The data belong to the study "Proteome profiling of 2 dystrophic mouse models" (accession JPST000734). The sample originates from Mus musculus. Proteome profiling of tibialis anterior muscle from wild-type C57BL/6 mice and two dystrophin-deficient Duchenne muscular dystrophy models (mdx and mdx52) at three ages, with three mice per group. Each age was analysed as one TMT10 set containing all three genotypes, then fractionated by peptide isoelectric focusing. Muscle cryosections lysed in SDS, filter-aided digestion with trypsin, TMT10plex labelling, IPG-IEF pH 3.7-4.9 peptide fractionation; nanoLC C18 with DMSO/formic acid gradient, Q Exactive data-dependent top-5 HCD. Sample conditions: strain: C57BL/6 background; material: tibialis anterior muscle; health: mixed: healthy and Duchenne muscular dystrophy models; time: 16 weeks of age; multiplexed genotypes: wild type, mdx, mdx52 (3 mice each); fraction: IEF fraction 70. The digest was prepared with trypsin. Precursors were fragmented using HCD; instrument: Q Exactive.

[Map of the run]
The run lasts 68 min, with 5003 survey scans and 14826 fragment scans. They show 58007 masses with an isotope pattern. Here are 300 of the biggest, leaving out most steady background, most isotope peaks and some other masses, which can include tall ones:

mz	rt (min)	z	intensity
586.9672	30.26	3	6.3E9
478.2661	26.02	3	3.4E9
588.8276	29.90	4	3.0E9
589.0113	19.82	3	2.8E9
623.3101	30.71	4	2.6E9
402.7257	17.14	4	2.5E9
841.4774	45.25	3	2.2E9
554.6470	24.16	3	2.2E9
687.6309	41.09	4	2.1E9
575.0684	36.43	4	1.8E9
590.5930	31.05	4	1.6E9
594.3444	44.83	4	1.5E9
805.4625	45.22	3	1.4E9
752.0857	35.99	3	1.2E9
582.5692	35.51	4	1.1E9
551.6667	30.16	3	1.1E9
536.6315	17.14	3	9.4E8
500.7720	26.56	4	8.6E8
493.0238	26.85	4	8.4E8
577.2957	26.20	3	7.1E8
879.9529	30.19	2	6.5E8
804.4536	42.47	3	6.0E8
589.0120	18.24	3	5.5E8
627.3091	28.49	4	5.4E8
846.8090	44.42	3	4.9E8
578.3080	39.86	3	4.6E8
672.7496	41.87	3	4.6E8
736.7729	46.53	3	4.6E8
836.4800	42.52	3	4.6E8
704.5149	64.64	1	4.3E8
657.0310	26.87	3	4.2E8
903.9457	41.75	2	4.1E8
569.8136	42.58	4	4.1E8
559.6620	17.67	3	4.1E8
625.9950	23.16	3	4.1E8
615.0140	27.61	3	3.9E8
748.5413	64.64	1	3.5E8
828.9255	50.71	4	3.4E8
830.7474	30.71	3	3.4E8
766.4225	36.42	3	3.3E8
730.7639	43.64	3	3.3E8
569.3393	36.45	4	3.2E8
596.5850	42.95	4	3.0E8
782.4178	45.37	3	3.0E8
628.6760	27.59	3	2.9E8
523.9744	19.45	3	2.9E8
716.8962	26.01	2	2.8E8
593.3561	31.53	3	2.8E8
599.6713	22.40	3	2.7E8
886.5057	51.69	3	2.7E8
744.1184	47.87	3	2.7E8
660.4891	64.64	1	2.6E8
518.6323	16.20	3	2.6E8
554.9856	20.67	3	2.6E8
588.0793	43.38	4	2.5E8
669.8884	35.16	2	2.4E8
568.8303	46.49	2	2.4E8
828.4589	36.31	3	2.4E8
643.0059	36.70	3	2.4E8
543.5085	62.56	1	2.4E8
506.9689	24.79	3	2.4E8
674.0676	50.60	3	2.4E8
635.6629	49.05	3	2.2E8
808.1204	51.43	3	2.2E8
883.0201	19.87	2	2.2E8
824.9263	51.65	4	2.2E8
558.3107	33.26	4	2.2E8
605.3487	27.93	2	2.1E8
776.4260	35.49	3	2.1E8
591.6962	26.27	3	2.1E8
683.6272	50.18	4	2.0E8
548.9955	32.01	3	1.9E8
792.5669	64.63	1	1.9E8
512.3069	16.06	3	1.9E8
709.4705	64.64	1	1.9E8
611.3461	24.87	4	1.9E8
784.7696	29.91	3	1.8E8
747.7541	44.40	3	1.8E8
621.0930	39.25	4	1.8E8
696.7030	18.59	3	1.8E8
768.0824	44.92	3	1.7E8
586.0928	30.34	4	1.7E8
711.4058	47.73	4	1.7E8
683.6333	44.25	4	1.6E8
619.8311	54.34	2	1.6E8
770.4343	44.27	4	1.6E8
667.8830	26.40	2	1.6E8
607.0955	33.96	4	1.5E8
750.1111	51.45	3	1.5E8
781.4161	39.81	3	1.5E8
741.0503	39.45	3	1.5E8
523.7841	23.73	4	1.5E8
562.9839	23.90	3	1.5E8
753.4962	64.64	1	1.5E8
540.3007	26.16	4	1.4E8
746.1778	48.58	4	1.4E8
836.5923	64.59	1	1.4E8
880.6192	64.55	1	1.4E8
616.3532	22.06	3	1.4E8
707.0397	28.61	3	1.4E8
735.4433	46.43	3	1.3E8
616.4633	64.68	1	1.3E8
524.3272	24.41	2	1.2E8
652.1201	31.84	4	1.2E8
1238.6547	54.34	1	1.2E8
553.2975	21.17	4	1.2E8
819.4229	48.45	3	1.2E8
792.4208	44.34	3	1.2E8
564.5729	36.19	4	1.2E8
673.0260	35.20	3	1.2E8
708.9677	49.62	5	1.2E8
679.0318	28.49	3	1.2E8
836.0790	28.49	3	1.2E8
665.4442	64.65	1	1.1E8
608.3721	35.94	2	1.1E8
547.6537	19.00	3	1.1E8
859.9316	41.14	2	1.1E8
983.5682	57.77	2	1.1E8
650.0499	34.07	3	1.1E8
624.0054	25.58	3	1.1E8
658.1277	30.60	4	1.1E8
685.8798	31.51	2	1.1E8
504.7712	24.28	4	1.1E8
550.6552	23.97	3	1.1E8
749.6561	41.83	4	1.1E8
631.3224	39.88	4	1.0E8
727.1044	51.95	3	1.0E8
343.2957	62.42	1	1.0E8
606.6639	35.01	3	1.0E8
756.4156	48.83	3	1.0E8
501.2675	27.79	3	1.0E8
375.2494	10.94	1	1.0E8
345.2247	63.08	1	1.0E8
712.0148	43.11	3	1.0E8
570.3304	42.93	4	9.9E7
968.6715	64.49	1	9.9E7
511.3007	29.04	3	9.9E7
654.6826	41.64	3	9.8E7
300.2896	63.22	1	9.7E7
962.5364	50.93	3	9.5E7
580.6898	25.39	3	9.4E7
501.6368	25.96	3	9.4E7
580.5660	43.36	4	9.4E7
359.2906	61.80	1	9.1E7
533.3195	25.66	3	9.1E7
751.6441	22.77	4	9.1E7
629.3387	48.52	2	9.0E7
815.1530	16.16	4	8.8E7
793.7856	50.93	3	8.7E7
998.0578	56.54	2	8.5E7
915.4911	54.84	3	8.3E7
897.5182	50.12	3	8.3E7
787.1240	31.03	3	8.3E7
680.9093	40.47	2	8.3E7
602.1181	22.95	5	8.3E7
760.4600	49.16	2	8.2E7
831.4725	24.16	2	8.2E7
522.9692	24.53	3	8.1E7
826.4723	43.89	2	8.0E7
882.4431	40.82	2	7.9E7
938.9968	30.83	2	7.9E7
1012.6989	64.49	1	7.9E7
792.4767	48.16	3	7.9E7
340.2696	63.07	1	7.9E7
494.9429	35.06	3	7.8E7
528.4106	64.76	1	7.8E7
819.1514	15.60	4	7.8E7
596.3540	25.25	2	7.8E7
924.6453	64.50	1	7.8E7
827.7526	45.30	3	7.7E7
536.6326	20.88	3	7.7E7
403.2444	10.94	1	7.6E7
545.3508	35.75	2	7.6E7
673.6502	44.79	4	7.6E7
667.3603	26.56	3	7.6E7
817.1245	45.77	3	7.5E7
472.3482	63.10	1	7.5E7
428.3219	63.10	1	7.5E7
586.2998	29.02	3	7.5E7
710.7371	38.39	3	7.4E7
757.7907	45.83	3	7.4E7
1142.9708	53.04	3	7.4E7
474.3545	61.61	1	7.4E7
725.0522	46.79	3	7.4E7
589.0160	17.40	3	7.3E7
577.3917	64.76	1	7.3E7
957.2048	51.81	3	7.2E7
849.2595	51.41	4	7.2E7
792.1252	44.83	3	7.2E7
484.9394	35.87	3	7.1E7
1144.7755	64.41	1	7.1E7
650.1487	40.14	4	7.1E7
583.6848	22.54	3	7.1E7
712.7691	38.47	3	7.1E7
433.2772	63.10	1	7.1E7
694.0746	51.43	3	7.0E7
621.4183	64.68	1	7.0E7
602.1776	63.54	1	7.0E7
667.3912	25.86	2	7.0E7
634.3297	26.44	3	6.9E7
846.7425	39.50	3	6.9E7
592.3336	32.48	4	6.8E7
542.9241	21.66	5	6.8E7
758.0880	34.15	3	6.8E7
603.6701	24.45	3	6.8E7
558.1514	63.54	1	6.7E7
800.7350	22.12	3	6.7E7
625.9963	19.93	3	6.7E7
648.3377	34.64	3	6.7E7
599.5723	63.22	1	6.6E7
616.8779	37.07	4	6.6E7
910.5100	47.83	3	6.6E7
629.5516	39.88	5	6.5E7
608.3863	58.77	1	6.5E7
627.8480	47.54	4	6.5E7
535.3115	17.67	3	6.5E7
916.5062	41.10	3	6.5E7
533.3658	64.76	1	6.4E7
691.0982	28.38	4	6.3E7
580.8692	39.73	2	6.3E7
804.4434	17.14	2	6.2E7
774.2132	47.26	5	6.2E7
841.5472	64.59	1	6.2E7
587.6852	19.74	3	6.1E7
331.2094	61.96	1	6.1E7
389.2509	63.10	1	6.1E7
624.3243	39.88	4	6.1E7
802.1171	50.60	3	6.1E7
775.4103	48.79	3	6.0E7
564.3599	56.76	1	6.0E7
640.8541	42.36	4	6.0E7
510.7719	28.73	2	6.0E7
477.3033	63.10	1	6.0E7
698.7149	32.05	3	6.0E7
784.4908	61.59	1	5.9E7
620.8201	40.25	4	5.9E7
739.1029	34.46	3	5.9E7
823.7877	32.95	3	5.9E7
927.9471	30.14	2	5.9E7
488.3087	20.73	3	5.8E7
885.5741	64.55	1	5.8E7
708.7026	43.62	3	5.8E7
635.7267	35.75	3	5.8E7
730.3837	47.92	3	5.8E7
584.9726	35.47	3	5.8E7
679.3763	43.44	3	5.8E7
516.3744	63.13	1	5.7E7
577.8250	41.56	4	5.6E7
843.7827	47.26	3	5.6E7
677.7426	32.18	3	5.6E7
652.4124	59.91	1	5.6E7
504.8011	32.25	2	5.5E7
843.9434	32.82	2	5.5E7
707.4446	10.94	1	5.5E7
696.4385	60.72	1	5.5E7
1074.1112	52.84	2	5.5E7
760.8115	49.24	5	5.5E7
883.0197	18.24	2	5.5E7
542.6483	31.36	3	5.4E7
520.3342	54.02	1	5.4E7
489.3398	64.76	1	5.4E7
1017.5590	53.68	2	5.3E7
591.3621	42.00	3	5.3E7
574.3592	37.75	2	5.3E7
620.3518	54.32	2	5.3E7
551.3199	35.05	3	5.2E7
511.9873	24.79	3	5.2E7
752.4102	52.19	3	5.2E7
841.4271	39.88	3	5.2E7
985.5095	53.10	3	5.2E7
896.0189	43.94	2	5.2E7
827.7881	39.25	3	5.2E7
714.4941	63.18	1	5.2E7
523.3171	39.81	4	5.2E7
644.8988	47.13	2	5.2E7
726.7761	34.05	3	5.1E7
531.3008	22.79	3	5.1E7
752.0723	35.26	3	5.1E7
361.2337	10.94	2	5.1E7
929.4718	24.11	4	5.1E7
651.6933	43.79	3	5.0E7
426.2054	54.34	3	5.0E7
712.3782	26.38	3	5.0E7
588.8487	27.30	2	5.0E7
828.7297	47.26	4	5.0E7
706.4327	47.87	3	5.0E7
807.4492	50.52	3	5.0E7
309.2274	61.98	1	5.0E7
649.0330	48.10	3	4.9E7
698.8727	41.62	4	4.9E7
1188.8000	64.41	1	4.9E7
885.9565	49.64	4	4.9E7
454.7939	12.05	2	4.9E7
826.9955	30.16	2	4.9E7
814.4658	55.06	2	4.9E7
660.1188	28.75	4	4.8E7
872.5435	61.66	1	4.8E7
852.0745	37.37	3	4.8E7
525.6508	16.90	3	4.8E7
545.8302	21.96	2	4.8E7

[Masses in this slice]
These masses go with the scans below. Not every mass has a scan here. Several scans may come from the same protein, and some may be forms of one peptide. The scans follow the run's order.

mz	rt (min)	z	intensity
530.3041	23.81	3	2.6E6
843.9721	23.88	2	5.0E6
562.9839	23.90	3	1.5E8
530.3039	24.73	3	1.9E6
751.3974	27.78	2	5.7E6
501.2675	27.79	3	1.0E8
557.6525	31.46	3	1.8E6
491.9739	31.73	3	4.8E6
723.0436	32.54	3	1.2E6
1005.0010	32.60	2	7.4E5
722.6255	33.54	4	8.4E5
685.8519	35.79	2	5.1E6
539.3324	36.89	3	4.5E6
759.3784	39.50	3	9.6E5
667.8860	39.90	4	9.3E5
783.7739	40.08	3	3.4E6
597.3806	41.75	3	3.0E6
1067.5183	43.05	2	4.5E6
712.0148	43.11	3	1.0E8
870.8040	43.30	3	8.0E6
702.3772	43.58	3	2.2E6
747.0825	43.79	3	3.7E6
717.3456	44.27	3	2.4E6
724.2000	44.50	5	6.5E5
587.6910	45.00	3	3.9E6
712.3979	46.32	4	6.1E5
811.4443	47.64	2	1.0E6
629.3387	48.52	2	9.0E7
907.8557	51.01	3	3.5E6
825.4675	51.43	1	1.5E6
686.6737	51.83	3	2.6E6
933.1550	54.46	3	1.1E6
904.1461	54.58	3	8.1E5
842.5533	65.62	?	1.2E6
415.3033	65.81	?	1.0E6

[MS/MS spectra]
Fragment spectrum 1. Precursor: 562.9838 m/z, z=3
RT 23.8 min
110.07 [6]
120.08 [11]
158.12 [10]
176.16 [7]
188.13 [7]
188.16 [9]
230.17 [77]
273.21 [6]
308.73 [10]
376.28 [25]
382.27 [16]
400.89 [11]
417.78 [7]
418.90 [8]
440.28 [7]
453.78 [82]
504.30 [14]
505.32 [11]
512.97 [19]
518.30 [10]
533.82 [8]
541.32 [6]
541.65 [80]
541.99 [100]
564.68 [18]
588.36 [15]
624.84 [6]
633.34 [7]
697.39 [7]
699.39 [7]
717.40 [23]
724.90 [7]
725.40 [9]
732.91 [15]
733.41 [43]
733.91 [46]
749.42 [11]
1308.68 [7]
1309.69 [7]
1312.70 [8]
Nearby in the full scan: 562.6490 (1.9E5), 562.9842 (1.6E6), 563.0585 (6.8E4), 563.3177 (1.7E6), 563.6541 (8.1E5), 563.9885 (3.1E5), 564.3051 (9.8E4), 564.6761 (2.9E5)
Best match: [TMT6plex]-GK[TMT6plex]FDEM[Oxidation]EK[TMT6plex]
Certainty: 99%
Protein: Nexilin (Nexn, Q7TPW1)
Explained peaks: 120.08 = imm F, 230.17 = tag ion, 376.28 = y1, 453.78 = b4++, 505.32 = y2, 518.30 = b5++, 541.65 = prec-CH4SO+++, 541.99 = prec-CH4SO+++ isotope, 588.36 = y3-CH4SO, 717.40 = y4-CH4SO

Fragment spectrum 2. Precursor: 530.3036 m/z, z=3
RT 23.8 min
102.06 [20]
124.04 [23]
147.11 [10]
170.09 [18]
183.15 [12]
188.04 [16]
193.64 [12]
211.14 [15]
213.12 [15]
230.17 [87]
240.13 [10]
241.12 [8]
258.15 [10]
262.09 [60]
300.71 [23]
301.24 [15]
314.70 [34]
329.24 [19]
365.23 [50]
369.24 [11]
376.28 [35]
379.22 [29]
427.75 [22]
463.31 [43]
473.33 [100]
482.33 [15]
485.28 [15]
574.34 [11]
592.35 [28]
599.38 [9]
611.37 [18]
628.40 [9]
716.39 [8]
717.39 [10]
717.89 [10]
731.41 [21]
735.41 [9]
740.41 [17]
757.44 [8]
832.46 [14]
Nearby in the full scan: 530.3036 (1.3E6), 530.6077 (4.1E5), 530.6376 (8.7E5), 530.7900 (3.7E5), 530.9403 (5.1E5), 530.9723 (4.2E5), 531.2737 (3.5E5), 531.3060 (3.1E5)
Best match: [TMT6plex]-RLEEPE[Methyl]ESK[TMT6plex]
Certainty: 90%
Protein: Eukaryotic translation initiation factor 3 subunit J-A (Eif3j1, Q3UGC7) (or a close relative)
Explained peaks: 102.06 = imm E, 193.64 = b1++, 230.17 = tag ion, 314.70 = b3++, 376.28 = y1, 379.22 = b4++, 427.75 = b5++, 463.31 = y2, 482.33 = b2-NH3, 574.34 = y3-H2O, 592.35 = y3, 611.37 = b3-NH3, 628.40 = b3, 717.39 = y4-H2O, 735.41 = y4, 740.41 = b4-NH3, 757.44 = b4, 832.46 = y5

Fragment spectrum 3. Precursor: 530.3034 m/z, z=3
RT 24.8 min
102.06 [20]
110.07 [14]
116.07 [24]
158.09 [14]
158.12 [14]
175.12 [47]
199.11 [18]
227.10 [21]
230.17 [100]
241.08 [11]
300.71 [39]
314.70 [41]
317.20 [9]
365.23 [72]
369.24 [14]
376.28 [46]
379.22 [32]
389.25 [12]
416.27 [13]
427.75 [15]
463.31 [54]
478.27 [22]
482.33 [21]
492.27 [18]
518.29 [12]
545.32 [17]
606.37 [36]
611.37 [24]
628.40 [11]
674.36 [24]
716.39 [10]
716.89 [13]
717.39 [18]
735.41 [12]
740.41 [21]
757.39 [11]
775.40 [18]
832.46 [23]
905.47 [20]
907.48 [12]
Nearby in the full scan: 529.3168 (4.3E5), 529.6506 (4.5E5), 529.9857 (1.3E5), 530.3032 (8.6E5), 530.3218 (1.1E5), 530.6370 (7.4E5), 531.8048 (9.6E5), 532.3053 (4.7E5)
The same precursor as scan 2. A modification may sit on another residue here, which would move the fragments between the two sites. Shared peaks include scan 2's b3, b3++, b4++, b5++, y1, y2, y4 and y5.
Best match: [TMT6plex]-RLEEPEE[Methyl]SK[TMT6plex]
Certainty: 90%
Protein: Eukaryotic translation initiation factor 3 subunit J-A (Eif3j1, Q3UGC7) (or a close relative)
Explained peaks: 102.06 = imm E, 230.17 = tag ion, 314.70 = b3++, 376.28 = y1, 379.22 = b4++, 427.75 = b5++, 463.31 = y2, 482.33 = b2-NH3, 492.27 = b6++, 606.37 = y3, 611.37 = b3-NH3, 628.40 = b3, 717.39 = y4-H2O, 735.41 = y4, 740.41 = b4-NH3, 832.46 = y5

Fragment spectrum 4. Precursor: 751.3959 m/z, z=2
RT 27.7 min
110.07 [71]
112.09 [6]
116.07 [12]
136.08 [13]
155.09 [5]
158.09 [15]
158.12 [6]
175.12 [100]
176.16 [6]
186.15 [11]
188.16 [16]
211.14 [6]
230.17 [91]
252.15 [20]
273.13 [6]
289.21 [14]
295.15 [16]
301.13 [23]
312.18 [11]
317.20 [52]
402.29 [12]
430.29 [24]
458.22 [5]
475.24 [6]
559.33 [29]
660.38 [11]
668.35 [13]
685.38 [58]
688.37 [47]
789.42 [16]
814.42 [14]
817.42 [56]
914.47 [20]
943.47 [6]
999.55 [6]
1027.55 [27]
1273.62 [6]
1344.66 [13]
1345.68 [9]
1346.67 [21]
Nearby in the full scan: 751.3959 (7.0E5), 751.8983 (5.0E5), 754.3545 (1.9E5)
Best match: [TMT6plex]-SLEEEPIYHR
Certainty: 99%
Protein: Protein phosphatase 1 regulatory subunit 12B (Ppp1r12b, Q8BG95)
Explained peaks: 110.07 = imm H, 112.09 = imm R-NH3, 136.08 = imm Y, 158.09 = y1-NH3, 175.12 = y1, 211.14 = internal PI, 230.17 = tag ion, 273.13 = internal YH-CO, 289.21 = a1, 295.15 = y2-NH3, 301.13 = internal YH, 312.18 = y2, 317.20 = b1, 402.29 = a2, 430.29 = b2, 458.22 = y3-NH3, 475.24 = y3, 559.33 = b3, 660.38 = a4, 668.35 = y5-NH3, 685.38 = y5, 688.37 = b4, 789.42 = a5, 814.42 = y6, 817.42 = b5, 914.47 = b6, 943.47 = y7, 999.55 = a7, 1027.55 = b7

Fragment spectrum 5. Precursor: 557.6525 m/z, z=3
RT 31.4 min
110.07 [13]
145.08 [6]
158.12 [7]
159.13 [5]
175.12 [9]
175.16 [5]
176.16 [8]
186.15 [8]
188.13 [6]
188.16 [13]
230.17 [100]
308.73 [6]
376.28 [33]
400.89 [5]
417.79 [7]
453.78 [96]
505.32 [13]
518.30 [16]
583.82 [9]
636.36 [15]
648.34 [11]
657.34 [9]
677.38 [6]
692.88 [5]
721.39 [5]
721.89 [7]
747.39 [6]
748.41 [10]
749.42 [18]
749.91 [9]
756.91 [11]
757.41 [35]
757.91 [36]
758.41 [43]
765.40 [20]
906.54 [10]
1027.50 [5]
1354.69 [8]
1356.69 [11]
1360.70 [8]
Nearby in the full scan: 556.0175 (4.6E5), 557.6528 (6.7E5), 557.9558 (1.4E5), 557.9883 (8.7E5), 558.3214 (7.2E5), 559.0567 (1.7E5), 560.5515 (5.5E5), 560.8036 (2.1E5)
Against scan 1, this peptide measures about 15.99 Da lighter. Recurring here: that scan's b4++, b5++, y1 and y2.
Best match: [TMT6plex]-GK[TMT6plex]FDEMEK[TMT6plex]
Certainty: 99%
Protein: Nexilin (Nexn, Q7TPW1)
Explained peaks: 230.17 = tag ion, 376.28 = y1, 453.78 = b4++, 505.32 = y2, 518.30 = b5++, 583.82 = b6++, 636.36 = y3, 648.34 = b7++, 692.88 = y7++, 747.39 = y4-H2O, 765.40 = y4, 906.54 = b4, 1027.50 = y6

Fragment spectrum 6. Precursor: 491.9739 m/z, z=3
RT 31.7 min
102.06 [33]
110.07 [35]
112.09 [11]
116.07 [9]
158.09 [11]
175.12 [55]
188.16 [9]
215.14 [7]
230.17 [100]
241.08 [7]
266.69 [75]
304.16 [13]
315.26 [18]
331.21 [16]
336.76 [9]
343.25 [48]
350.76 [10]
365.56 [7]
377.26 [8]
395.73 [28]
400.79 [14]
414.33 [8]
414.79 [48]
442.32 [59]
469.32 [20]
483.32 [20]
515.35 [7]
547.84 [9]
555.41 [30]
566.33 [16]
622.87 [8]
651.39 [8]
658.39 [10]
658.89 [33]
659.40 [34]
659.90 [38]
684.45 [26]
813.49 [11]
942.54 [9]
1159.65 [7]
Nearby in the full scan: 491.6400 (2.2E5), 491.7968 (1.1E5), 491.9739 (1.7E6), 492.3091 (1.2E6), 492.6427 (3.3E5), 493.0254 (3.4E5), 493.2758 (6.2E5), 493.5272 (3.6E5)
Best match: [TMT6plex]-LVLEEEK[TMT6plex]R
Certainty: 99%
Protein: Ankyrin repeat domain-containing protein 2 (Ankrd2, Q9WV06)
Explained peaks: 102.06 = imm E, 112.09 = imm R-NH3, 158.09 = y1-NH3, 175.12 = y1, 230.17 = tag ion, 266.69 = y2++, 315.26 = a1, 331.21 = y3++, 343.25 = b1, 395.73 = y4++, 414.33 = a2, 442.32 = b2, 515.35 = y2-NH3, 555.41 = b3, 566.33 = y7++, 684.45 = b4, 813.49 = b5, 942.54 = b6

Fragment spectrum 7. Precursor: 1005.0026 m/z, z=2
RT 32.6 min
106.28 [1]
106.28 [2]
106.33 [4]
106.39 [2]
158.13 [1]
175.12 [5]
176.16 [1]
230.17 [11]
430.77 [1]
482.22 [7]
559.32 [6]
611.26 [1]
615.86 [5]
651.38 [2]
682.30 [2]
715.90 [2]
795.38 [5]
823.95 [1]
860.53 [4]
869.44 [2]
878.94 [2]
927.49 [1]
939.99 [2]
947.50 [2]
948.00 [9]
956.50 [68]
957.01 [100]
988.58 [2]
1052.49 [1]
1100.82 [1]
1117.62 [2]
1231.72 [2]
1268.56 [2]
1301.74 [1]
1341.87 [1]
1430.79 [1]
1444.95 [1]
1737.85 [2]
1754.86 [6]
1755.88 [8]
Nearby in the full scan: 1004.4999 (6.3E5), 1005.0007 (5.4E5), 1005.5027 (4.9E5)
Best match: unknown

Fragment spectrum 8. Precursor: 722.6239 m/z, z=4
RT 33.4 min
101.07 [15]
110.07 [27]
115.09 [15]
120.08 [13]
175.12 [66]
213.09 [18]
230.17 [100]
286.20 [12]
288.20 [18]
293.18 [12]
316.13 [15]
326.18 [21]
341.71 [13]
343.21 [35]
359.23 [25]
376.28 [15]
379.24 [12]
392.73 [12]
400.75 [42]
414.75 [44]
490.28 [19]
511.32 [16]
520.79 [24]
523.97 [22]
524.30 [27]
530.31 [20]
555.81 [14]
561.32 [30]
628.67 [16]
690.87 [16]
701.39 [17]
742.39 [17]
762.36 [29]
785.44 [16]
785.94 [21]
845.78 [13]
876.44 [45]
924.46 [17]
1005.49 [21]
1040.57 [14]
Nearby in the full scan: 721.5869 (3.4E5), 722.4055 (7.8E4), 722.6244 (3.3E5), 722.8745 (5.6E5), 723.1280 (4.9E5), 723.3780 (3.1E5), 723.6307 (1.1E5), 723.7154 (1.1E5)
Best match: [TMT6plex]-RAAATQPDGK[TMT6plex]DTPDEPW[Dioxidation]AFPAR
Certainty: 40%
Protein: Staphylococcal nuclease domain-containing protein 1 (Snd1, Q78PY7), if the peptide is right
Explained peaks: 101.07 = imm Q, 120.08 = imm F, 175.12 = y1, 213.09 = internal PD, 230.17 = tag ion, 316.13 = internal PW[Dioxidation], 326.18 = y3-NH3, 341.71 = b5-H2O++, 343.21 = y3, 414.75 = b6++, 490.28 = y4, 511.32 = b3-NH3, 520.79 = b8++, 523.97 = b11+++, 524.30 = b11+++ isotope, 530.31 = internal DGK[TMT6plex], 561.32 = y5, 742.39 = internal PDGK[TMT6plex]D, 762.36 = y6-NH3, 785.44 = b11++, 785.94 = b11++ isotope, 876.44 = y7, 924.46 = y14++, 1005.49 = y8, 1040.57 = b8

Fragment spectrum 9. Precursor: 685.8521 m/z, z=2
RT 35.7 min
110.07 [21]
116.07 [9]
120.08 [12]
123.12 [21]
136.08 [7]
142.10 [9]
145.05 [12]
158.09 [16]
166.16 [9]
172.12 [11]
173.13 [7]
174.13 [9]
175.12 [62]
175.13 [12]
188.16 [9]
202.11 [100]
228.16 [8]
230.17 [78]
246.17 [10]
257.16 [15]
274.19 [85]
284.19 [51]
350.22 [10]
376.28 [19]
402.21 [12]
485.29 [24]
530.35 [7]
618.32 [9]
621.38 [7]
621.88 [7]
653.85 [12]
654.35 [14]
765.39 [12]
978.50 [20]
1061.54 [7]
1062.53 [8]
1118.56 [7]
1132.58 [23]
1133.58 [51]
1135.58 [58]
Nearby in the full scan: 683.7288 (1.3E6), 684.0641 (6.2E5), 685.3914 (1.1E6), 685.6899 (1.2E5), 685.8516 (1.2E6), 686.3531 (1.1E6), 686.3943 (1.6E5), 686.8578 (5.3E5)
Best match: [TMT6plex]-M[Dioxidation]NVFNTEVR
Certainty: 90%
Protein: Sarcoplasmic/endoplasmic reticulum calcium ATPase 1 (Atp2a1, Q8R429)
Explained peaks: 120.08 = imm F, 158.09 = y1-NH3, 175.12 = y1, 230.17 = tag ion, 257.16 = y2-NH3, 274.19 = y2, 618.32 = y5, 765.39 = y6, 978.50 = y8

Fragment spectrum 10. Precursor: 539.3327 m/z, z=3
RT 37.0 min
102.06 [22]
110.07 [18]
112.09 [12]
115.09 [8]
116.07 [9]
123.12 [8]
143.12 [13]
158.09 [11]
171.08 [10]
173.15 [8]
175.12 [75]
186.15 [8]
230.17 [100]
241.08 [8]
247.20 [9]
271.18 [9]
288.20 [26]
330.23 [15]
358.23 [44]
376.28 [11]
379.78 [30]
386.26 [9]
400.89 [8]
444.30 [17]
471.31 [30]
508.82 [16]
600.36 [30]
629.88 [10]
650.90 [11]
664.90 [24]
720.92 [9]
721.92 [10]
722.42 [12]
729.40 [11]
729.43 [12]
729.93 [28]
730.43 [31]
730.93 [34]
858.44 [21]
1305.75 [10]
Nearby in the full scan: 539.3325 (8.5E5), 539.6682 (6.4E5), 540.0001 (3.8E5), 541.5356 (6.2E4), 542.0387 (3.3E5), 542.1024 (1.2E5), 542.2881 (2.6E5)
Best match: [TMT6plex]-QELEELK[TMT6plex]IR
Certainty: 90%
Close rivals: [TMT6plex]-QLEEELK[TMT6plex]IR (prob. 10%)
Protein: Phosphoinositide 3-kinase regulatory subunit 4 (Pik3r4, Q8VD65)
Explained peaks, assuming the first: 102.06 = imm E, 112.09 = imm R-NH3, 158.09 = y1-NH3, 175.12 = y1, 230.17 = tag ion, 271.18 = y2-NH3, 288.20 = y2, 330.23 = a1, 358.23 = b1, 379.78 = y4++, 444.30 = y5++, 508.82 = y6++, 600.36 = b3, 629.88 = y8++, 664.90 = b7++, 729.40 = b4, 729.43 = internal EELK[TMT6plex], 858.44 = b5

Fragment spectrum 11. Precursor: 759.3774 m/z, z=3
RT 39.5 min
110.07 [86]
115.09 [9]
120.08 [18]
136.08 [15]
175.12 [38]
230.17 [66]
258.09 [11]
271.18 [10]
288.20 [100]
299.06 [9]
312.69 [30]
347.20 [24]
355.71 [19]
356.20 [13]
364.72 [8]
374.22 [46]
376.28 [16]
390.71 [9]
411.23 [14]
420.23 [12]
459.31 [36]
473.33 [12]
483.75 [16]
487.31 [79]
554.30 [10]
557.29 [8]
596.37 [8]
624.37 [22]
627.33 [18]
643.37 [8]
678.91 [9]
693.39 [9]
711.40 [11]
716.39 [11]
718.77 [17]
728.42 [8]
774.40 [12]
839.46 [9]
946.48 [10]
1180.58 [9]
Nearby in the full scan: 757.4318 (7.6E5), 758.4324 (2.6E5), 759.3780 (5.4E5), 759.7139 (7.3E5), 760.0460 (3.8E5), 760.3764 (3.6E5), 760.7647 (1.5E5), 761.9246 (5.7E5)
Best match: [TMT6plex]-GSIHSQPC[Carbamidomethyl]SFTEAEIDIR
Certainty: 99%
Protein: Protein MON2 homolog (Mon2, Q80TL7)
Explained peaks: 110.07 = imm H, 120.08 = imm F, 175.12 = y1, 230.17 = tag ion, 258.09 = internal PC[Carbamidomethyl], 271.18 = y2-NH3, 288.20 = y2, 312.69 = b4++, 347.20 = b5-H2O++, 356.20 = b5++, 374.22 = b2, 411.23 = b6-H2O++, 420.23 = b6++, 459.31 = a3, 487.31 = b3, 596.37 = a4, 624.37 = b4, 693.39 = b5-H2O, 711.40 = b5, 716.39 = y6, 839.46 = b6, 946.48 = y8, 1180.58 = y10

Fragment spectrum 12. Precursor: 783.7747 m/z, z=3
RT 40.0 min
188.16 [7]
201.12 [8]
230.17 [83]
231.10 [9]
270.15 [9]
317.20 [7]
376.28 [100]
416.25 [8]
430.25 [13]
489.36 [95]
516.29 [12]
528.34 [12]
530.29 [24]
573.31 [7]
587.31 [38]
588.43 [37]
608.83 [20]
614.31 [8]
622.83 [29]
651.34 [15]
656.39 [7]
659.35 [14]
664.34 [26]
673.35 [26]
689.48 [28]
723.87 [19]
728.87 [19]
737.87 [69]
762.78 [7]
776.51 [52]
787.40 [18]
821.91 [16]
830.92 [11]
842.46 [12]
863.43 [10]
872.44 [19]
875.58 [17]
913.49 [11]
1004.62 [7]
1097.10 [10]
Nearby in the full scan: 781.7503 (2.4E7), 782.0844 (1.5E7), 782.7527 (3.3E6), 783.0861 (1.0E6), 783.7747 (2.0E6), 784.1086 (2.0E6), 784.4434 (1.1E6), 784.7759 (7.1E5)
Best match: [TMT6plex]-SSLRGEAENATEVSTVLK[TMT6plex]
Certainty: 99%
Protein: Serine/threonine-protein kinase N1 (Pkn1, P70268)
Explained peaks: 201.12 = internal SL, 230.17 = tag ion, 231.10 = internal TE, 317.20 = b1, 376.28 = y1, 430.25 = b6++, 489.36 = y2, 530.29 = b8++, 587.31 = b9++, 588.43 = y3, 614.31 = b10-NH3++, 622.83 = b10++, 656.39 = b4-NH3, 664.34 = b11-H2O++, 673.35 = b11++, 689.48 = y4, 728.87 = b12-H2O++, 737.87 = b12++, 776.51 = y5, 787.40 = b13++, 821.91 = b14-H2O++, 830.92 = b14++, 842.46 = b6-NH3, 872.44 = b15-H2O++, 875.58 = y6, 913.49 = b7-NH3, 1004.62 = y7

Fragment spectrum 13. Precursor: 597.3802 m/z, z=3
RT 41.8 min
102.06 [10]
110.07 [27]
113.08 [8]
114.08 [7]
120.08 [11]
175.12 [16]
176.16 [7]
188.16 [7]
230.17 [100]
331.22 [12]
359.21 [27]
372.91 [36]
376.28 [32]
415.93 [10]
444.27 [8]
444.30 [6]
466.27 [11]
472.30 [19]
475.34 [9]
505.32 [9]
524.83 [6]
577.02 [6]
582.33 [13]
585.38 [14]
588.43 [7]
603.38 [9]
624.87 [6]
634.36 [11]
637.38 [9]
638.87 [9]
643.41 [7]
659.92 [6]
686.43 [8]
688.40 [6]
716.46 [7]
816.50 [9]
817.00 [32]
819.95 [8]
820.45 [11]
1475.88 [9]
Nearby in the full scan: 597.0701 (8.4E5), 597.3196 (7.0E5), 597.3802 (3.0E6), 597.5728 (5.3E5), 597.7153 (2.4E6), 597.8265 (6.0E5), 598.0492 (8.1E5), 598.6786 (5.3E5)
Best match: [TMT6plex]-ELLTLK[TMT6plex]EEK[TMT6plex]
Certainty: 99%
Protein: Pericentrin (Pcnt, P48725)
Explained peaks: 102.06 = imm E, 230.17 = tag ion, 331.22 = a1, 359.21 = b1, 376.28 = y1, 444.30 = a2, 472.30 = b2, 505.32 = y2, 585.38 = b3, 603.38 = y6++, 634.36 = y3, 643.41 = b7++, 659.92 = y7++, 686.43 = b4, 716.46 = y8++

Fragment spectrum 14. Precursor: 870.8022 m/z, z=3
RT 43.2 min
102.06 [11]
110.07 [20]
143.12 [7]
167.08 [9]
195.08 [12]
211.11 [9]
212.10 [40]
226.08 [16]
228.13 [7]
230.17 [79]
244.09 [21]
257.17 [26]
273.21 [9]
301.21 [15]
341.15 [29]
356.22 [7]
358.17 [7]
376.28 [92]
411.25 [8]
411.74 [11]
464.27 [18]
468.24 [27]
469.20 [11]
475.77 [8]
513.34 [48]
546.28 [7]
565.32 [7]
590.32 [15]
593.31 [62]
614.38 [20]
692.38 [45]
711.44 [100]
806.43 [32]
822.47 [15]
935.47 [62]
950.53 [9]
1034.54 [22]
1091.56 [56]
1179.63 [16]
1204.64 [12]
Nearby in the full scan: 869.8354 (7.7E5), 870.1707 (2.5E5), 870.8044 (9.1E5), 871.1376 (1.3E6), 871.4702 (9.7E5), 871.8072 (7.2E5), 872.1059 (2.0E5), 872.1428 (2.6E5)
Best match: [TMT6plex]-AYEVNEVGILNPNEQPTHK[TMT6plex]
Certainty: 99%
Protein: Translation factor Guf1, mitochondrial (Guf1, Q8C3X4)
Explained peaks: 102.06 = imm E, 110.07 = imm H, 212.10 = internal NP, 226.08 = internal NE-H2O, 228.13 = internal LN, 230.17 = tag ion, 244.09 = internal NE, 257.17 = y2++, 273.21 = a1, 301.21 = b1, 341.15 = internal PNE, 356.22 = y4++, 376.28 = y1, 411.25 = y5-H2O++, 411.74 = y5-NH3++, 464.27 = b2, 469.20 = internal PNEQ, 475.77 = y6-H2O++, 513.34 = y2, 565.32 = a3, 590.32 = y8++, 593.31 = b3, 614.38 = y3, 692.38 = b4, 711.44 = y4, 806.43 = b5, 822.47 = y5-NH3, 935.47 = b6, 950.53 = y6-H2O, 1034.54 = b7, 1091.56 = b8, 1179.63 = y8, 1204.64 = b9

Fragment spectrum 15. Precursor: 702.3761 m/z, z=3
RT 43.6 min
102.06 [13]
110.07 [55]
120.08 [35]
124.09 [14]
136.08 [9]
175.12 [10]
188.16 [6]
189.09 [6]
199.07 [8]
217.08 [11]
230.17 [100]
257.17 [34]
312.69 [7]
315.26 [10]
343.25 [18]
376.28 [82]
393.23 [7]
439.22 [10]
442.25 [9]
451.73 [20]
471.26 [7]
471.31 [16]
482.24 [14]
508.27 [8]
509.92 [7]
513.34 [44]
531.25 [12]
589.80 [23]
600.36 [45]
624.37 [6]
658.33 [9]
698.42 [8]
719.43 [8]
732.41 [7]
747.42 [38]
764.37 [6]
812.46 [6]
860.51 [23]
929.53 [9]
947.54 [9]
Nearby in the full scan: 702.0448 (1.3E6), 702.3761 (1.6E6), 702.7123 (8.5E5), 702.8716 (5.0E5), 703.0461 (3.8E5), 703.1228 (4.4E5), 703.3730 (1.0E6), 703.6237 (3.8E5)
Best match: [TMT6plex]-IQEFLSESENGQHK[TMT6plex] isolated at M+1
Certainty: 99%
Protein: Nesprin-1 (Syne1, Q6ZWR6)
Explained peaks: 102.06 = imm E, 110.07 = imm H, 120.08 = imm F, 189.09 = internal SE-CO, 199.07 = internal SE-H2O, 217.08 = internal SE, 230.17 = tag ion, 257.17 = y2++, 312.69 = y3-NH3++, 315.26 = a1, 343.25 = b1, 376.28 = y1, 471.31 = b2, 513.34 = y2, 600.36 = b3, 624.37 = y3-NH3, 698.42 = y4, 719.43 = a4, 747.42 = b4, 812.46 = y5, 860.51 = b5, 929.53 = b6-H2O, 947.54 = b6

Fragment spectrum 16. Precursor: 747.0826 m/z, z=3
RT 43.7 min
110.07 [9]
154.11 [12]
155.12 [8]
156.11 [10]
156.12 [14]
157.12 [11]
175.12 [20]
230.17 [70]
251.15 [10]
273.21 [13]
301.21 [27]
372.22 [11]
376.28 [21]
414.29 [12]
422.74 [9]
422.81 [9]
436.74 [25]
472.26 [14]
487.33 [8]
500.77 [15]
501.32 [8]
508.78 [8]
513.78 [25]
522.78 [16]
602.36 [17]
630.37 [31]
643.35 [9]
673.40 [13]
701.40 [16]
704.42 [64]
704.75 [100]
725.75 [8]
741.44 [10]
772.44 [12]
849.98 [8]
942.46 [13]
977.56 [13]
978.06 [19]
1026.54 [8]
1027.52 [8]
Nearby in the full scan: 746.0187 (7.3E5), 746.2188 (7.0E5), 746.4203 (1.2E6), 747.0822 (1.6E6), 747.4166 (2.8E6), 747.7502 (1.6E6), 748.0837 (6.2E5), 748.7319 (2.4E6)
Best match: no peptide assigned

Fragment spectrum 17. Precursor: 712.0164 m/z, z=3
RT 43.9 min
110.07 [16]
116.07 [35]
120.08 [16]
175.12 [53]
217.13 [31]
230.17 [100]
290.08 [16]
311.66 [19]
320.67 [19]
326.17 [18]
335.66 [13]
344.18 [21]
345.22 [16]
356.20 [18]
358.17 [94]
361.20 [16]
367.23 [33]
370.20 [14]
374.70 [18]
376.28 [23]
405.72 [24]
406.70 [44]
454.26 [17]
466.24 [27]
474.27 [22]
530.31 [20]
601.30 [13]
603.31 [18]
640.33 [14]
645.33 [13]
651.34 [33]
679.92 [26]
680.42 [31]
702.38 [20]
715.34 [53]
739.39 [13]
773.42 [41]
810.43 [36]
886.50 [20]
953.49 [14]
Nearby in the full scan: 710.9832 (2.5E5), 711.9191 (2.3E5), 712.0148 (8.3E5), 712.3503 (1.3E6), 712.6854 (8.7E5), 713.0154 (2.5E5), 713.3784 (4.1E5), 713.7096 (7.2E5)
Best match: [TMT6plex]-HSM[Oxidation]NPFC[Carbamidomethyl]EIAVEEAVR
Certainty: 99%
Protein: Electron transfer flavoprotein subunit beta (Etfb, Q9DCW4)
Explained peaks: 110.07 = imm H, 120.08 = imm F, 175.12 = y1, 230.17 = tag ion, 290.08 = internal C[Carbamidomethyl]E, 345.22 = y3, 358.17 = b4++, 367.23 = b1, 406.70 = b5++, 454.26 = b2, 474.27 = y4, 601.30 = b3, 603.31 = y5, 651.34 = b4-CH4SO, 702.38 = y6, 715.34 = b4, 773.42 = y7, 886.50 = y8

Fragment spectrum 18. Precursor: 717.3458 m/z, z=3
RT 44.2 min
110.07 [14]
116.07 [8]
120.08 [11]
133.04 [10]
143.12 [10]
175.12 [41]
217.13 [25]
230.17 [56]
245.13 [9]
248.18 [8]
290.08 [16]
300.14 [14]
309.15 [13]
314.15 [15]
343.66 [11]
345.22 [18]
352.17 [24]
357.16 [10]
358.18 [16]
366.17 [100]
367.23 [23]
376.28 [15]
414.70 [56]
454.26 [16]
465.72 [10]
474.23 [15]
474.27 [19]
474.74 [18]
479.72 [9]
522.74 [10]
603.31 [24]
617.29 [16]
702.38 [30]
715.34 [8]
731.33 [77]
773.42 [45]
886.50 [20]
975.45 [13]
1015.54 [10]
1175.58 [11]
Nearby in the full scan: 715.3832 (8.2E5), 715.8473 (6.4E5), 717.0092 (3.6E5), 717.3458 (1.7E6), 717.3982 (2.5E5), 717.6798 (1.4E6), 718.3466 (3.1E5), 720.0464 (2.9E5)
Relative to scan 17, the neutral mass is about 15.99 Da heavier. Recurring here: scan 17's b2, y1, y3, y4, y5, y6, y7 and y8. Shifted by that mass, divided by the ion's charge: that scan's b3 to 617.29, b4 to 731.33, b4++ to 366.17, b5++ to 414.70.
Best match: [TMT6plex]-HSM[Dioxidation]NPFC[Carbamidomethyl]EIAVEEAVR
Certainty: 90%
Protein: Electron transfer flavoprotein subunit beta (Etfb, Q9DCW4)
Explained peaks: 110.07 = imm H, 120.08 = imm F, 133.04 = imm C(cam), 175.12 = y1, 217.13 = internal PF-CO, 230.17 = tag ion, 245.13 = internal PF, 290.08 = internal C[Carbamidomethyl]E, 300.14 = b3-H2O++, 309.15 = b3++, 345.22 = y3, 357.16 = b4-H2O++, 366.17 = b4++, 367.23 = b1, 414.70 = b5++, 454.26 = b2, 474.27 = y4, 479.72 = b6-NH3++, 603.31 = y5, 617.29 = b3, 702.38 = y6, 731.33 = b4, 773.42 = y7, 886.50 = y8, 975.45 = b6, 1015.54 = y9, 1175.58 = y10

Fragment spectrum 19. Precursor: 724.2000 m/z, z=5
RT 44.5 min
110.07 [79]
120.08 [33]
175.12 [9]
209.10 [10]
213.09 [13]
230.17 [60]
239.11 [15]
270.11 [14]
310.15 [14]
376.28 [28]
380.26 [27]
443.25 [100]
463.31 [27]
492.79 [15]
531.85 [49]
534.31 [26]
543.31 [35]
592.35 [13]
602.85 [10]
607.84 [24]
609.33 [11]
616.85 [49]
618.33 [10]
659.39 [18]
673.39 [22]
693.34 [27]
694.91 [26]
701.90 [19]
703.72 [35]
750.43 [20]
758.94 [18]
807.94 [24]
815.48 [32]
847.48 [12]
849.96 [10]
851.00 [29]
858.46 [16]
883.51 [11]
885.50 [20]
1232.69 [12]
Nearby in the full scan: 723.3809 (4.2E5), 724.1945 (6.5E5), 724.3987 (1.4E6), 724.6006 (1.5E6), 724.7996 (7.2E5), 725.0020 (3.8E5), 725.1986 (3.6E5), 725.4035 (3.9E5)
Best match: [TMT6plex]-RLAAEDVTFIGPDTHAIQAM[Oxidation]GDK[TMT6plex]IESK[TMT6plex]
Certainty: 99%
Protein: Propionyl-CoA carboxylase alpha chain, mitochondrial (Pcca, Q91ZA3)
Explained peaks: 110.07 = imm H, 120.08 = imm F, 209.10 = internal HA, 213.09 = internal PD, 230.17 = tag ion, 239.11 = internal TH, 270.11 = internal GPD, 310.15 = internal THA, 376.28 = y1, 443.25 = b6++, 463.31 = y2, 492.79 = b7++, 531.85 = y5++, 534.31 = b8-H2O++, 543.31 = b8++, 592.35 = y3, 607.84 = b9-H2O++, 616.85 = b9++, 618.33 = b15+++, 673.39 = b10++, 701.90 = b11++, 750.43 = b12++, 807.94 = b13++, 815.48 = y11-CH4SO++, 847.48 = y11++, 858.46 = b14++, 885.50 = b6, 1232.69 = b9

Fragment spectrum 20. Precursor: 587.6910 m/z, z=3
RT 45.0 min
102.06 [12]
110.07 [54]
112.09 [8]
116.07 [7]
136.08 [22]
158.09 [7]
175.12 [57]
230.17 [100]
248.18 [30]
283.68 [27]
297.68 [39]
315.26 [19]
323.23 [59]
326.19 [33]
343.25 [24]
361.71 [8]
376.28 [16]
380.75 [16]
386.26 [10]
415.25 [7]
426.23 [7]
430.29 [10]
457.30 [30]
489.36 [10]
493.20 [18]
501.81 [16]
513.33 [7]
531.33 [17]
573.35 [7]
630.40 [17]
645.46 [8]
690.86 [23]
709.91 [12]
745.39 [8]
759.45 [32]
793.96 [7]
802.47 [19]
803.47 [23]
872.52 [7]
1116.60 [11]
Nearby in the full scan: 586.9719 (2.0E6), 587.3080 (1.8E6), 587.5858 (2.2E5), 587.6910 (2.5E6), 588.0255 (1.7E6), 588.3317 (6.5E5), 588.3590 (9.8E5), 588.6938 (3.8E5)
Best match: [TMT6plex]-ISTVELEDLK[TMT6plex]R
Certainty: 99%
Protein: Asporin (Aspn, Q99MQ4)
Explained peaks: 102.06 = imm E, 112.09 = imm R-NH3, 158.09 = y1-NH3, 175.12 = y1, 230.17 = tag ion, 315.26 = a1, 323.23 = y3++, 343.25 = b1, 380.75 = y4++, 430.29 = b2, 501.81 = y6++, 513.33 = b3-H2O, 531.33 = b3, 630.40 = b4, 645.46 = y3, 709.91 = y10++, 759.45 = b5, 872.52 = b6, 1116.60 = b8

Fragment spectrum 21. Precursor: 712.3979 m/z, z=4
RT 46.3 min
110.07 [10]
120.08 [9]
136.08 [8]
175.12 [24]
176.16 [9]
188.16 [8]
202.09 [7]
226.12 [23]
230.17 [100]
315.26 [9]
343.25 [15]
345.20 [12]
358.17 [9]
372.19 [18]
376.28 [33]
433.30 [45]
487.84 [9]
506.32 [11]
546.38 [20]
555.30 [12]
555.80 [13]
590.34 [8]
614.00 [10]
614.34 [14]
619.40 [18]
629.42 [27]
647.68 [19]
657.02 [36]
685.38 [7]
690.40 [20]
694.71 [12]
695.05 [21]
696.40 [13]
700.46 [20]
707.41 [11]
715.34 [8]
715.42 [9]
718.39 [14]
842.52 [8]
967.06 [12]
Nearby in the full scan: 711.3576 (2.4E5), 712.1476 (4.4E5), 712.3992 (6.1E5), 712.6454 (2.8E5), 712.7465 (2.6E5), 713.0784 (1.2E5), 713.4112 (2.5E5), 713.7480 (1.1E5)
Best match: [TMT6plex]-DYEK[TMT6plex]DK[TMT6plex]VC[Carbamidomethyl]NELAM[Oxidation]LGK[TMT6plex] isolated at M+1
Certainty: 99%
Protein: Vitamin D-binding protein (Gc, P21614)
Explained peaks: 136.08 = imm Y, 230.17 = tag ion, 345.20 = b1, 376.28 = y1, 433.30 = y2, 546.38 = y3, 555.30 = b5++, 555.80 = b5++ isotope, 614.00 = b9+++, 614.34 = b9+++ isotope, 629.42 = y4-CH4SO, 657.02 = b10+++, 694.71 = b11+++, 695.05 = b11+++ isotope, 700.46 = y5-CH4SO, 718.39 = b12+++

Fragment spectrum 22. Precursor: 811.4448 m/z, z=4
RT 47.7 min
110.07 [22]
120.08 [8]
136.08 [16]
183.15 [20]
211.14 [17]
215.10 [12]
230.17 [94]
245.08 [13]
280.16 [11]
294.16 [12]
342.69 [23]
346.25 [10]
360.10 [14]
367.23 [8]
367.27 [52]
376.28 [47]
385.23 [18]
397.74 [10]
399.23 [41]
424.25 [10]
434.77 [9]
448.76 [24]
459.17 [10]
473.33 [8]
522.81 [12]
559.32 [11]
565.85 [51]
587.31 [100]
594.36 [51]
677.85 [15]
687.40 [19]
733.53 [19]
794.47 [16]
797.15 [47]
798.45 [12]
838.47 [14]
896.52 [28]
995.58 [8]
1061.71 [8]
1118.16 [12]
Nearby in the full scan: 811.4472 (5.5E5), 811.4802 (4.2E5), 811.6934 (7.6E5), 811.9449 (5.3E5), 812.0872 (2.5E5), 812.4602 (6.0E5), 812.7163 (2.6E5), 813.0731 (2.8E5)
Best match: [TMT6plex]-HGYPLVVDEDIVNSTWGPGQDK[TMT6plex]K[TMT6plex] isolated at M+1
Certainty: 99%
Protein: Immunoglobulin-like and fibronectin type III domain-containing protein 1 (Igfn1, Q3KNY0)
Explained peaks: 110.07 = imm H, 136.08 = imm Y, 183.15 = internal PL-CO, 211.14 = internal PL, 215.10 = internal VD, 230.17 = tag ion, 245.08 = internal DE, 294.16 = b3++, 342.69 = b4++, 360.10 = internal DED, 367.23 = b1, 367.27 = y2++, 376.28 = y1, 399.23 = b5++, 424.25 = b2, 448.76 = b6++, 459.17 = internal VDED, 559.32 = a3, 565.85 = y6++, 587.31 = b3, 594.36 = y7++, 677.85 = b10++, 687.40 = y8++, 733.53 = y2, 838.47 = y11++, 896.52 = b6, 995.58 = b7

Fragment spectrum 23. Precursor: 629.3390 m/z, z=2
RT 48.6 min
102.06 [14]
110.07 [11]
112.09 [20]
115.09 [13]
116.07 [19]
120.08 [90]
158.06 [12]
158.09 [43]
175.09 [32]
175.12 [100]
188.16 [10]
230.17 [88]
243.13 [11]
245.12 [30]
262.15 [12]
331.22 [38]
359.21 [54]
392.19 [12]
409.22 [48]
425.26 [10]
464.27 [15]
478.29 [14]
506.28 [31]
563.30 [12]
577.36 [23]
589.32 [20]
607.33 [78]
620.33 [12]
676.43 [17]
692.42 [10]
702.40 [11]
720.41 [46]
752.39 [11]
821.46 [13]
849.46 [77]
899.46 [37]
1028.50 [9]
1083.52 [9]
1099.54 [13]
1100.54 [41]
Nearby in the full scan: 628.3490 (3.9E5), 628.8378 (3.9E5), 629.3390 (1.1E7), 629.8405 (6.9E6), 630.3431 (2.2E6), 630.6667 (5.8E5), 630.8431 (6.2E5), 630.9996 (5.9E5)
Best match: [TMT6plex]-EFTLEFSR
Certainty: 99%
Protein: Sarcoplasmic/endoplasmic reticulum calcium ATPase 1 (Atp2a1, Q8R429) (or a close relative)
Explained peaks: 102.06 = imm E, 112.09 = imm R-NH3, 120.08 = imm F, 158.09 = y1-NH3, 175.12 = y1, 230.17 = tag ion, 243.13 = internal LE, 245.12 = y2-NH3, 262.15 = y2, 331.22 = a1, 359.21 = b1, 392.19 = y3-NH3, 409.22 = y3, 478.29 = a2, 506.28 = b2, 589.32 = b3-H2O, 607.33 = b3, 620.33 = prec-H2O++, 692.42 = a4, 702.40 = b4-H2O, 720.41 = b4, 752.39 = y6, 821.46 = a5, 849.46 = b5, 899.46 = y7

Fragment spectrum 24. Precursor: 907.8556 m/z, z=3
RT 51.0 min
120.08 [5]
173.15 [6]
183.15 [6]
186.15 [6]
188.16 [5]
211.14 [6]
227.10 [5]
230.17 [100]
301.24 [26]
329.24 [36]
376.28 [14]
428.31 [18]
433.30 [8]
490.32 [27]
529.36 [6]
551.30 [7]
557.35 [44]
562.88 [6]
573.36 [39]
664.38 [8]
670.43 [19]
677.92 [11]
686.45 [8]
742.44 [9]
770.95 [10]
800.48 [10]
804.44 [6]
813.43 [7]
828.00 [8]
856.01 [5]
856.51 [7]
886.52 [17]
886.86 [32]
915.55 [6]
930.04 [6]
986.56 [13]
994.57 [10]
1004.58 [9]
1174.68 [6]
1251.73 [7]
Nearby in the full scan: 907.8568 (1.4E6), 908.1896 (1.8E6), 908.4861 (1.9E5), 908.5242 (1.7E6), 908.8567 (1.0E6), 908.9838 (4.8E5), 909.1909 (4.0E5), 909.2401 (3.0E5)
Best match: [TMT6plex]-VVELPK[TMT6plex]TEEGLGFNIM[Oxidation]GGK[TMT6plex]
Certainty: 99%
Protein: Protein lin-7 homolog C (Lin7c, O88952)
Explained peaks: 120.08 = imm F, 183.15 = internal LP-CO, 211.14 = internal LP, 230.17 = tag ion, 301.24 = a1, 329.24 = b1, 376.28 = y1, 428.31 = b2, 433.30 = y2, 490.32 = y3, 529.36 = a3, 557.35 = b3, 562.88 = b6++, 573.36 = y4-CH4SO, 670.43 = b4, 677.92 = b8++, 742.44 = b9++, 770.95 = b10++, 800.48 = y6-CH4SO, 856.01 = b12++, 856.51 = b12++ isotope, 886.52 = prec-CH4SO+++, 886.86 = prec-CH4SO+++ isotope, 986.56 = b14++, 1004.58 = y8-CH4SO, 1174.68 = y10-CH4SO

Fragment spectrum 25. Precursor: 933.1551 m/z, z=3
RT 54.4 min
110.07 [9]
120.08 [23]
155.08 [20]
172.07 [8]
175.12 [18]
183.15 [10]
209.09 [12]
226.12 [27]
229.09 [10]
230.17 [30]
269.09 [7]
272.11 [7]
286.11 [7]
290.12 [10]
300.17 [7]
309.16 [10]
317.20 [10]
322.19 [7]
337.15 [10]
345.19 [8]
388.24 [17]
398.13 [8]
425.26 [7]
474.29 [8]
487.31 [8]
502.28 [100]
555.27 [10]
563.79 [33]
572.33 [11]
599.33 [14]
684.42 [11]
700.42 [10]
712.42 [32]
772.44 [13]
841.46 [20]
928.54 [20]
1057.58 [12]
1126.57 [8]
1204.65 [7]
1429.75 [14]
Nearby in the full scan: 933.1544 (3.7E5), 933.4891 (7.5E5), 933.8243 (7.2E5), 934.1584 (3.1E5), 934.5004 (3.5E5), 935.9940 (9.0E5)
Best match: [TMT6plex]-SANPLENNGIEPGAFEGVTVFHIR
Certainty: 99%
Protein: Asporin (Aspn, Q99MQ4)
Explained peaks: 110.07 = imm H, 120.08 = imm F, 155.08 = internal PG, 172.07 = internal NG, 175.12 = y1, 226.12 = internal PGA, 229.09 = internal NN, 230.17 = tag ion, 286.11 = internal NNG, 317.20 = b1, 388.24 = b2, 425.26 = y3, 474.29 = a3, 502.28 = b3, 572.33 = y4, 599.33 = b4, 684.42 = a5, 712.42 = b5, 772.44 = y6, 841.46 = b6, 928.54 = y8, 1057.58 = y9, 1126.57 = b9, 1204.65 = y10, 1429.75 = y13

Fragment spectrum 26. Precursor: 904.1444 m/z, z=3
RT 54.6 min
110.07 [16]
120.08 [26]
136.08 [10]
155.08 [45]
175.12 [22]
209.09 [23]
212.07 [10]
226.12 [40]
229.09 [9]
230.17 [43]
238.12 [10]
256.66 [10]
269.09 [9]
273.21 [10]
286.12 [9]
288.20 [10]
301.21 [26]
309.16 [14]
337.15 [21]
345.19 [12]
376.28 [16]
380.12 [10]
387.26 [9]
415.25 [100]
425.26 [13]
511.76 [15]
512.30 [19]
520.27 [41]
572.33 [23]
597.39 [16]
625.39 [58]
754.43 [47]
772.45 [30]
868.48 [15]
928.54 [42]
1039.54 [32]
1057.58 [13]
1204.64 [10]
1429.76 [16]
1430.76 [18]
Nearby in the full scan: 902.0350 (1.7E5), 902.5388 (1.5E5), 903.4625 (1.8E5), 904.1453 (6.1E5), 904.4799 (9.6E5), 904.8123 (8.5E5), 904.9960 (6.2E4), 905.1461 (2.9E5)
Compared with scan 25, the neutral mass is about 87.03 Da lighter. Recurring here: that scan's y1, y3, y4, y6, y8, y9, y10 and y13. Shifted by that mass: scan 25's b2 to 301.21 (b1 here), b3 to 415.25 (b2 here), b4 to 512.30 (b3 here), b5 to 625.39 (b4 here), b6 to 754.43 (b5 here).
Best match: [TMT6plex]-ANPLENNGIEPGAFEGVTVFHIR
Certainty: 99%
Protein: Asporin (Aspn, Q99MQ4)
Explained peaks: 110.07 = imm H, 120.08 = imm F, 155.08 = internal PG, 175.12 = y1, 226.12 = internal PGA, 229.09 = internal NN, 230.17 = tag ion, 273.21 = a1, 286.12 = internal NNG, 288.20 = y2, 301.21 = b1, 387.26 = a2, 415.25 = b2, 425.26 = y3, 512.30 = b3, 572.33 = y4, 597.39 = a4, 625.39 = b4, 754.43 = b5, 772.45 = y6, 868.48 = b6, 928.54 = y8, 1039.54 = b8, 1057.58 = y9, 1204.64 = y10, 1429.76 = y13, 1430.76 = y13 isotope

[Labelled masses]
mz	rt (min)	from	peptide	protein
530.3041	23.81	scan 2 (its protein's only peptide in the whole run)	[TMT6plex]-RLEEPE[Methyl]ESK[TMT6plex]	Eif3j1 (or a close relative) (rests on one peptide)
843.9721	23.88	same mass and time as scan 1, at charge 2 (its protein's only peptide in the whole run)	[TMT6plex]-GK[TMT6plex]FDEM[Oxidation]EK[TMT6plex]	Nexn (rests on one peptide)
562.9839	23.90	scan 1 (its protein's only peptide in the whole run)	[TMT6plex]-GK[TMT6plex]FDEM[Oxidation]EK[TMT6plex]	Nexn (rests on one peptide)
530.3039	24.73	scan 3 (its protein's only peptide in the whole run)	[TMT6plex]-RLEEPEE[Methyl]SK[TMT6plex]	Eif3j1 (or a close relative) (rests on one peptide)
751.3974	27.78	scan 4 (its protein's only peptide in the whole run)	[TMT6plex]-SLEEEPIYHR	Ppp1r12b (rests on one peptide)
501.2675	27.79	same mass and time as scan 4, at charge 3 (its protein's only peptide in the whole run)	[TMT6plex]-SLEEEPIYHR	Ppp1r12b (rests on one peptide)
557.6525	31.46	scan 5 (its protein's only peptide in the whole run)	[TMT6plex]-GK[TMT6plex]FDEMEK[TMT6plex]	Nexn (rests on one peptide)
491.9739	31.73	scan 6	[TMT6plex]-LVLEEEK[TMT6plex]R	Ankrd2
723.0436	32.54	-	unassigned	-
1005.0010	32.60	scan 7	unassigned	-
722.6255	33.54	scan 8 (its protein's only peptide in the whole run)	[TMT6plex]-RAAATQPDGK[TMT6plex]DTPDEPW[Dioxidation]AFPAR (only a guess)	Snd1, if the peptide is right (rests on one peptide)
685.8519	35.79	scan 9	[TMT6plex]-M[Dioxidation]NVFNTEVR	Atp2a1
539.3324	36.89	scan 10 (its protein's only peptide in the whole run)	[TMT6plex]-QELEELK[TMT6plex]IR	Pik3r4 (rests on one peptide)
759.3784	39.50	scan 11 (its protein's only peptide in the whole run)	[TMT6plex]-GSIHSQPC[Carbamidomethyl]SFTEAEIDIR	Mon2 (rests on one peptide)
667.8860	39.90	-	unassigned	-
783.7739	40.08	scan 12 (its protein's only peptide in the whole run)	[TMT6plex]-SSLRGEAENATEVSTVLK[TMT6plex]	Pkn1 (rests on one peptide)
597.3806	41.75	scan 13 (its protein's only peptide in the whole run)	[TMT6plex]-ELLTLK[TMT6plex]EEK[TMT6plex]	Pcnt (rests on one peptide)
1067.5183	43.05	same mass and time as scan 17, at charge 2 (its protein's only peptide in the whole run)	[TMT6plex]-HSM[Oxidation]NPFC[Carbamidomethyl]EIAVEEAVR	Etfb (rests on one peptide)
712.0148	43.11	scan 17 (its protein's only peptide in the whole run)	[TMT6plex]-HSM[Oxidation]NPFC[Carbamidomethyl]EIAVEEAVR	Etfb (rests on one peptide)
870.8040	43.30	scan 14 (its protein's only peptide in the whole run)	[TMT6plex]-AYEVNEVGILNPNEQPTHK[TMT6plex]	Guf1 (rests on one peptide)
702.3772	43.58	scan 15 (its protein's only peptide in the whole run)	[TMT6plex]-IQEFLSESENGQHK[TMT6plex] isolated at M+1	Syne1 (rests on one peptide)
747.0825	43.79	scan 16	unassigned	-
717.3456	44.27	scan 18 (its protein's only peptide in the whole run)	[TMT6plex]-HSM[Dioxidation]NPFC[Carbamidomethyl]EIAVEEAVR	Etfb (rests on one peptide)
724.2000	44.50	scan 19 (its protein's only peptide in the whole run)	[TMT6plex]-RLAAEDVTFIGPDTHAIQAM[Oxidation]GDK[TMT6plex]IESK[TMT6plex]	Pcca (rests on one peptide)
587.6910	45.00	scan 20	[TMT6plex]-ISTVELEDLK[TMT6plex]R	Aspn
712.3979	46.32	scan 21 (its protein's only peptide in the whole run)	[TMT6plex]-DYEK[TMT6plex]DK[TMT6plex]VC[Carbamidomethyl]NELAM[Oxidation]LGK[TMT6plex] isolated at M+1	Gc (rests on one peptide)
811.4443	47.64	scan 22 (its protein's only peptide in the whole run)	[TMT6plex]-HGYPLVVDEDIVNSTWGPGQDK[TMT6plex]K[TMT6plex] isolated at M+1	Igfn1 (rests on one peptide)
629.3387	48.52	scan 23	[TMT6plex]-EFTLEFSR	Atp2a1 (or a close relative)
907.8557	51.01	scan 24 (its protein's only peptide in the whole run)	[TMT6plex]-VVELPK[TMT6plex]TEEGLGFNIM[Oxidation]GGK[TMT6plex]	Lin7c (rests on one peptide)
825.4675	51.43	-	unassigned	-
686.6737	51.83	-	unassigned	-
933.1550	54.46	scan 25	[TMT6plex]-SANPLENNGIEPGAFEGVTVFHIR	Aspn
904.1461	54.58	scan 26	[TMT6plex]-ANPLENNGIEPGAFEGVTVFHIR	Aspn
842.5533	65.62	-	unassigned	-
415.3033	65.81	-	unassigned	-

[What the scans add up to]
- Scans 9 and 23: 2 peptides of Sarcoplasmic/endoplasmic reticulum calcium ATPase 1 (Atp2a1, Q8R429). These scans cover residues 452-460 and 482-489 of its 994 residues. 1 of the peptides could also come from a close relative.
- Scans 20, 25 and 26: 3 peptides of Asporin (Aspn, Q99MQ4). These scans cover residues 196-219 and 246-256 of its 373 residues.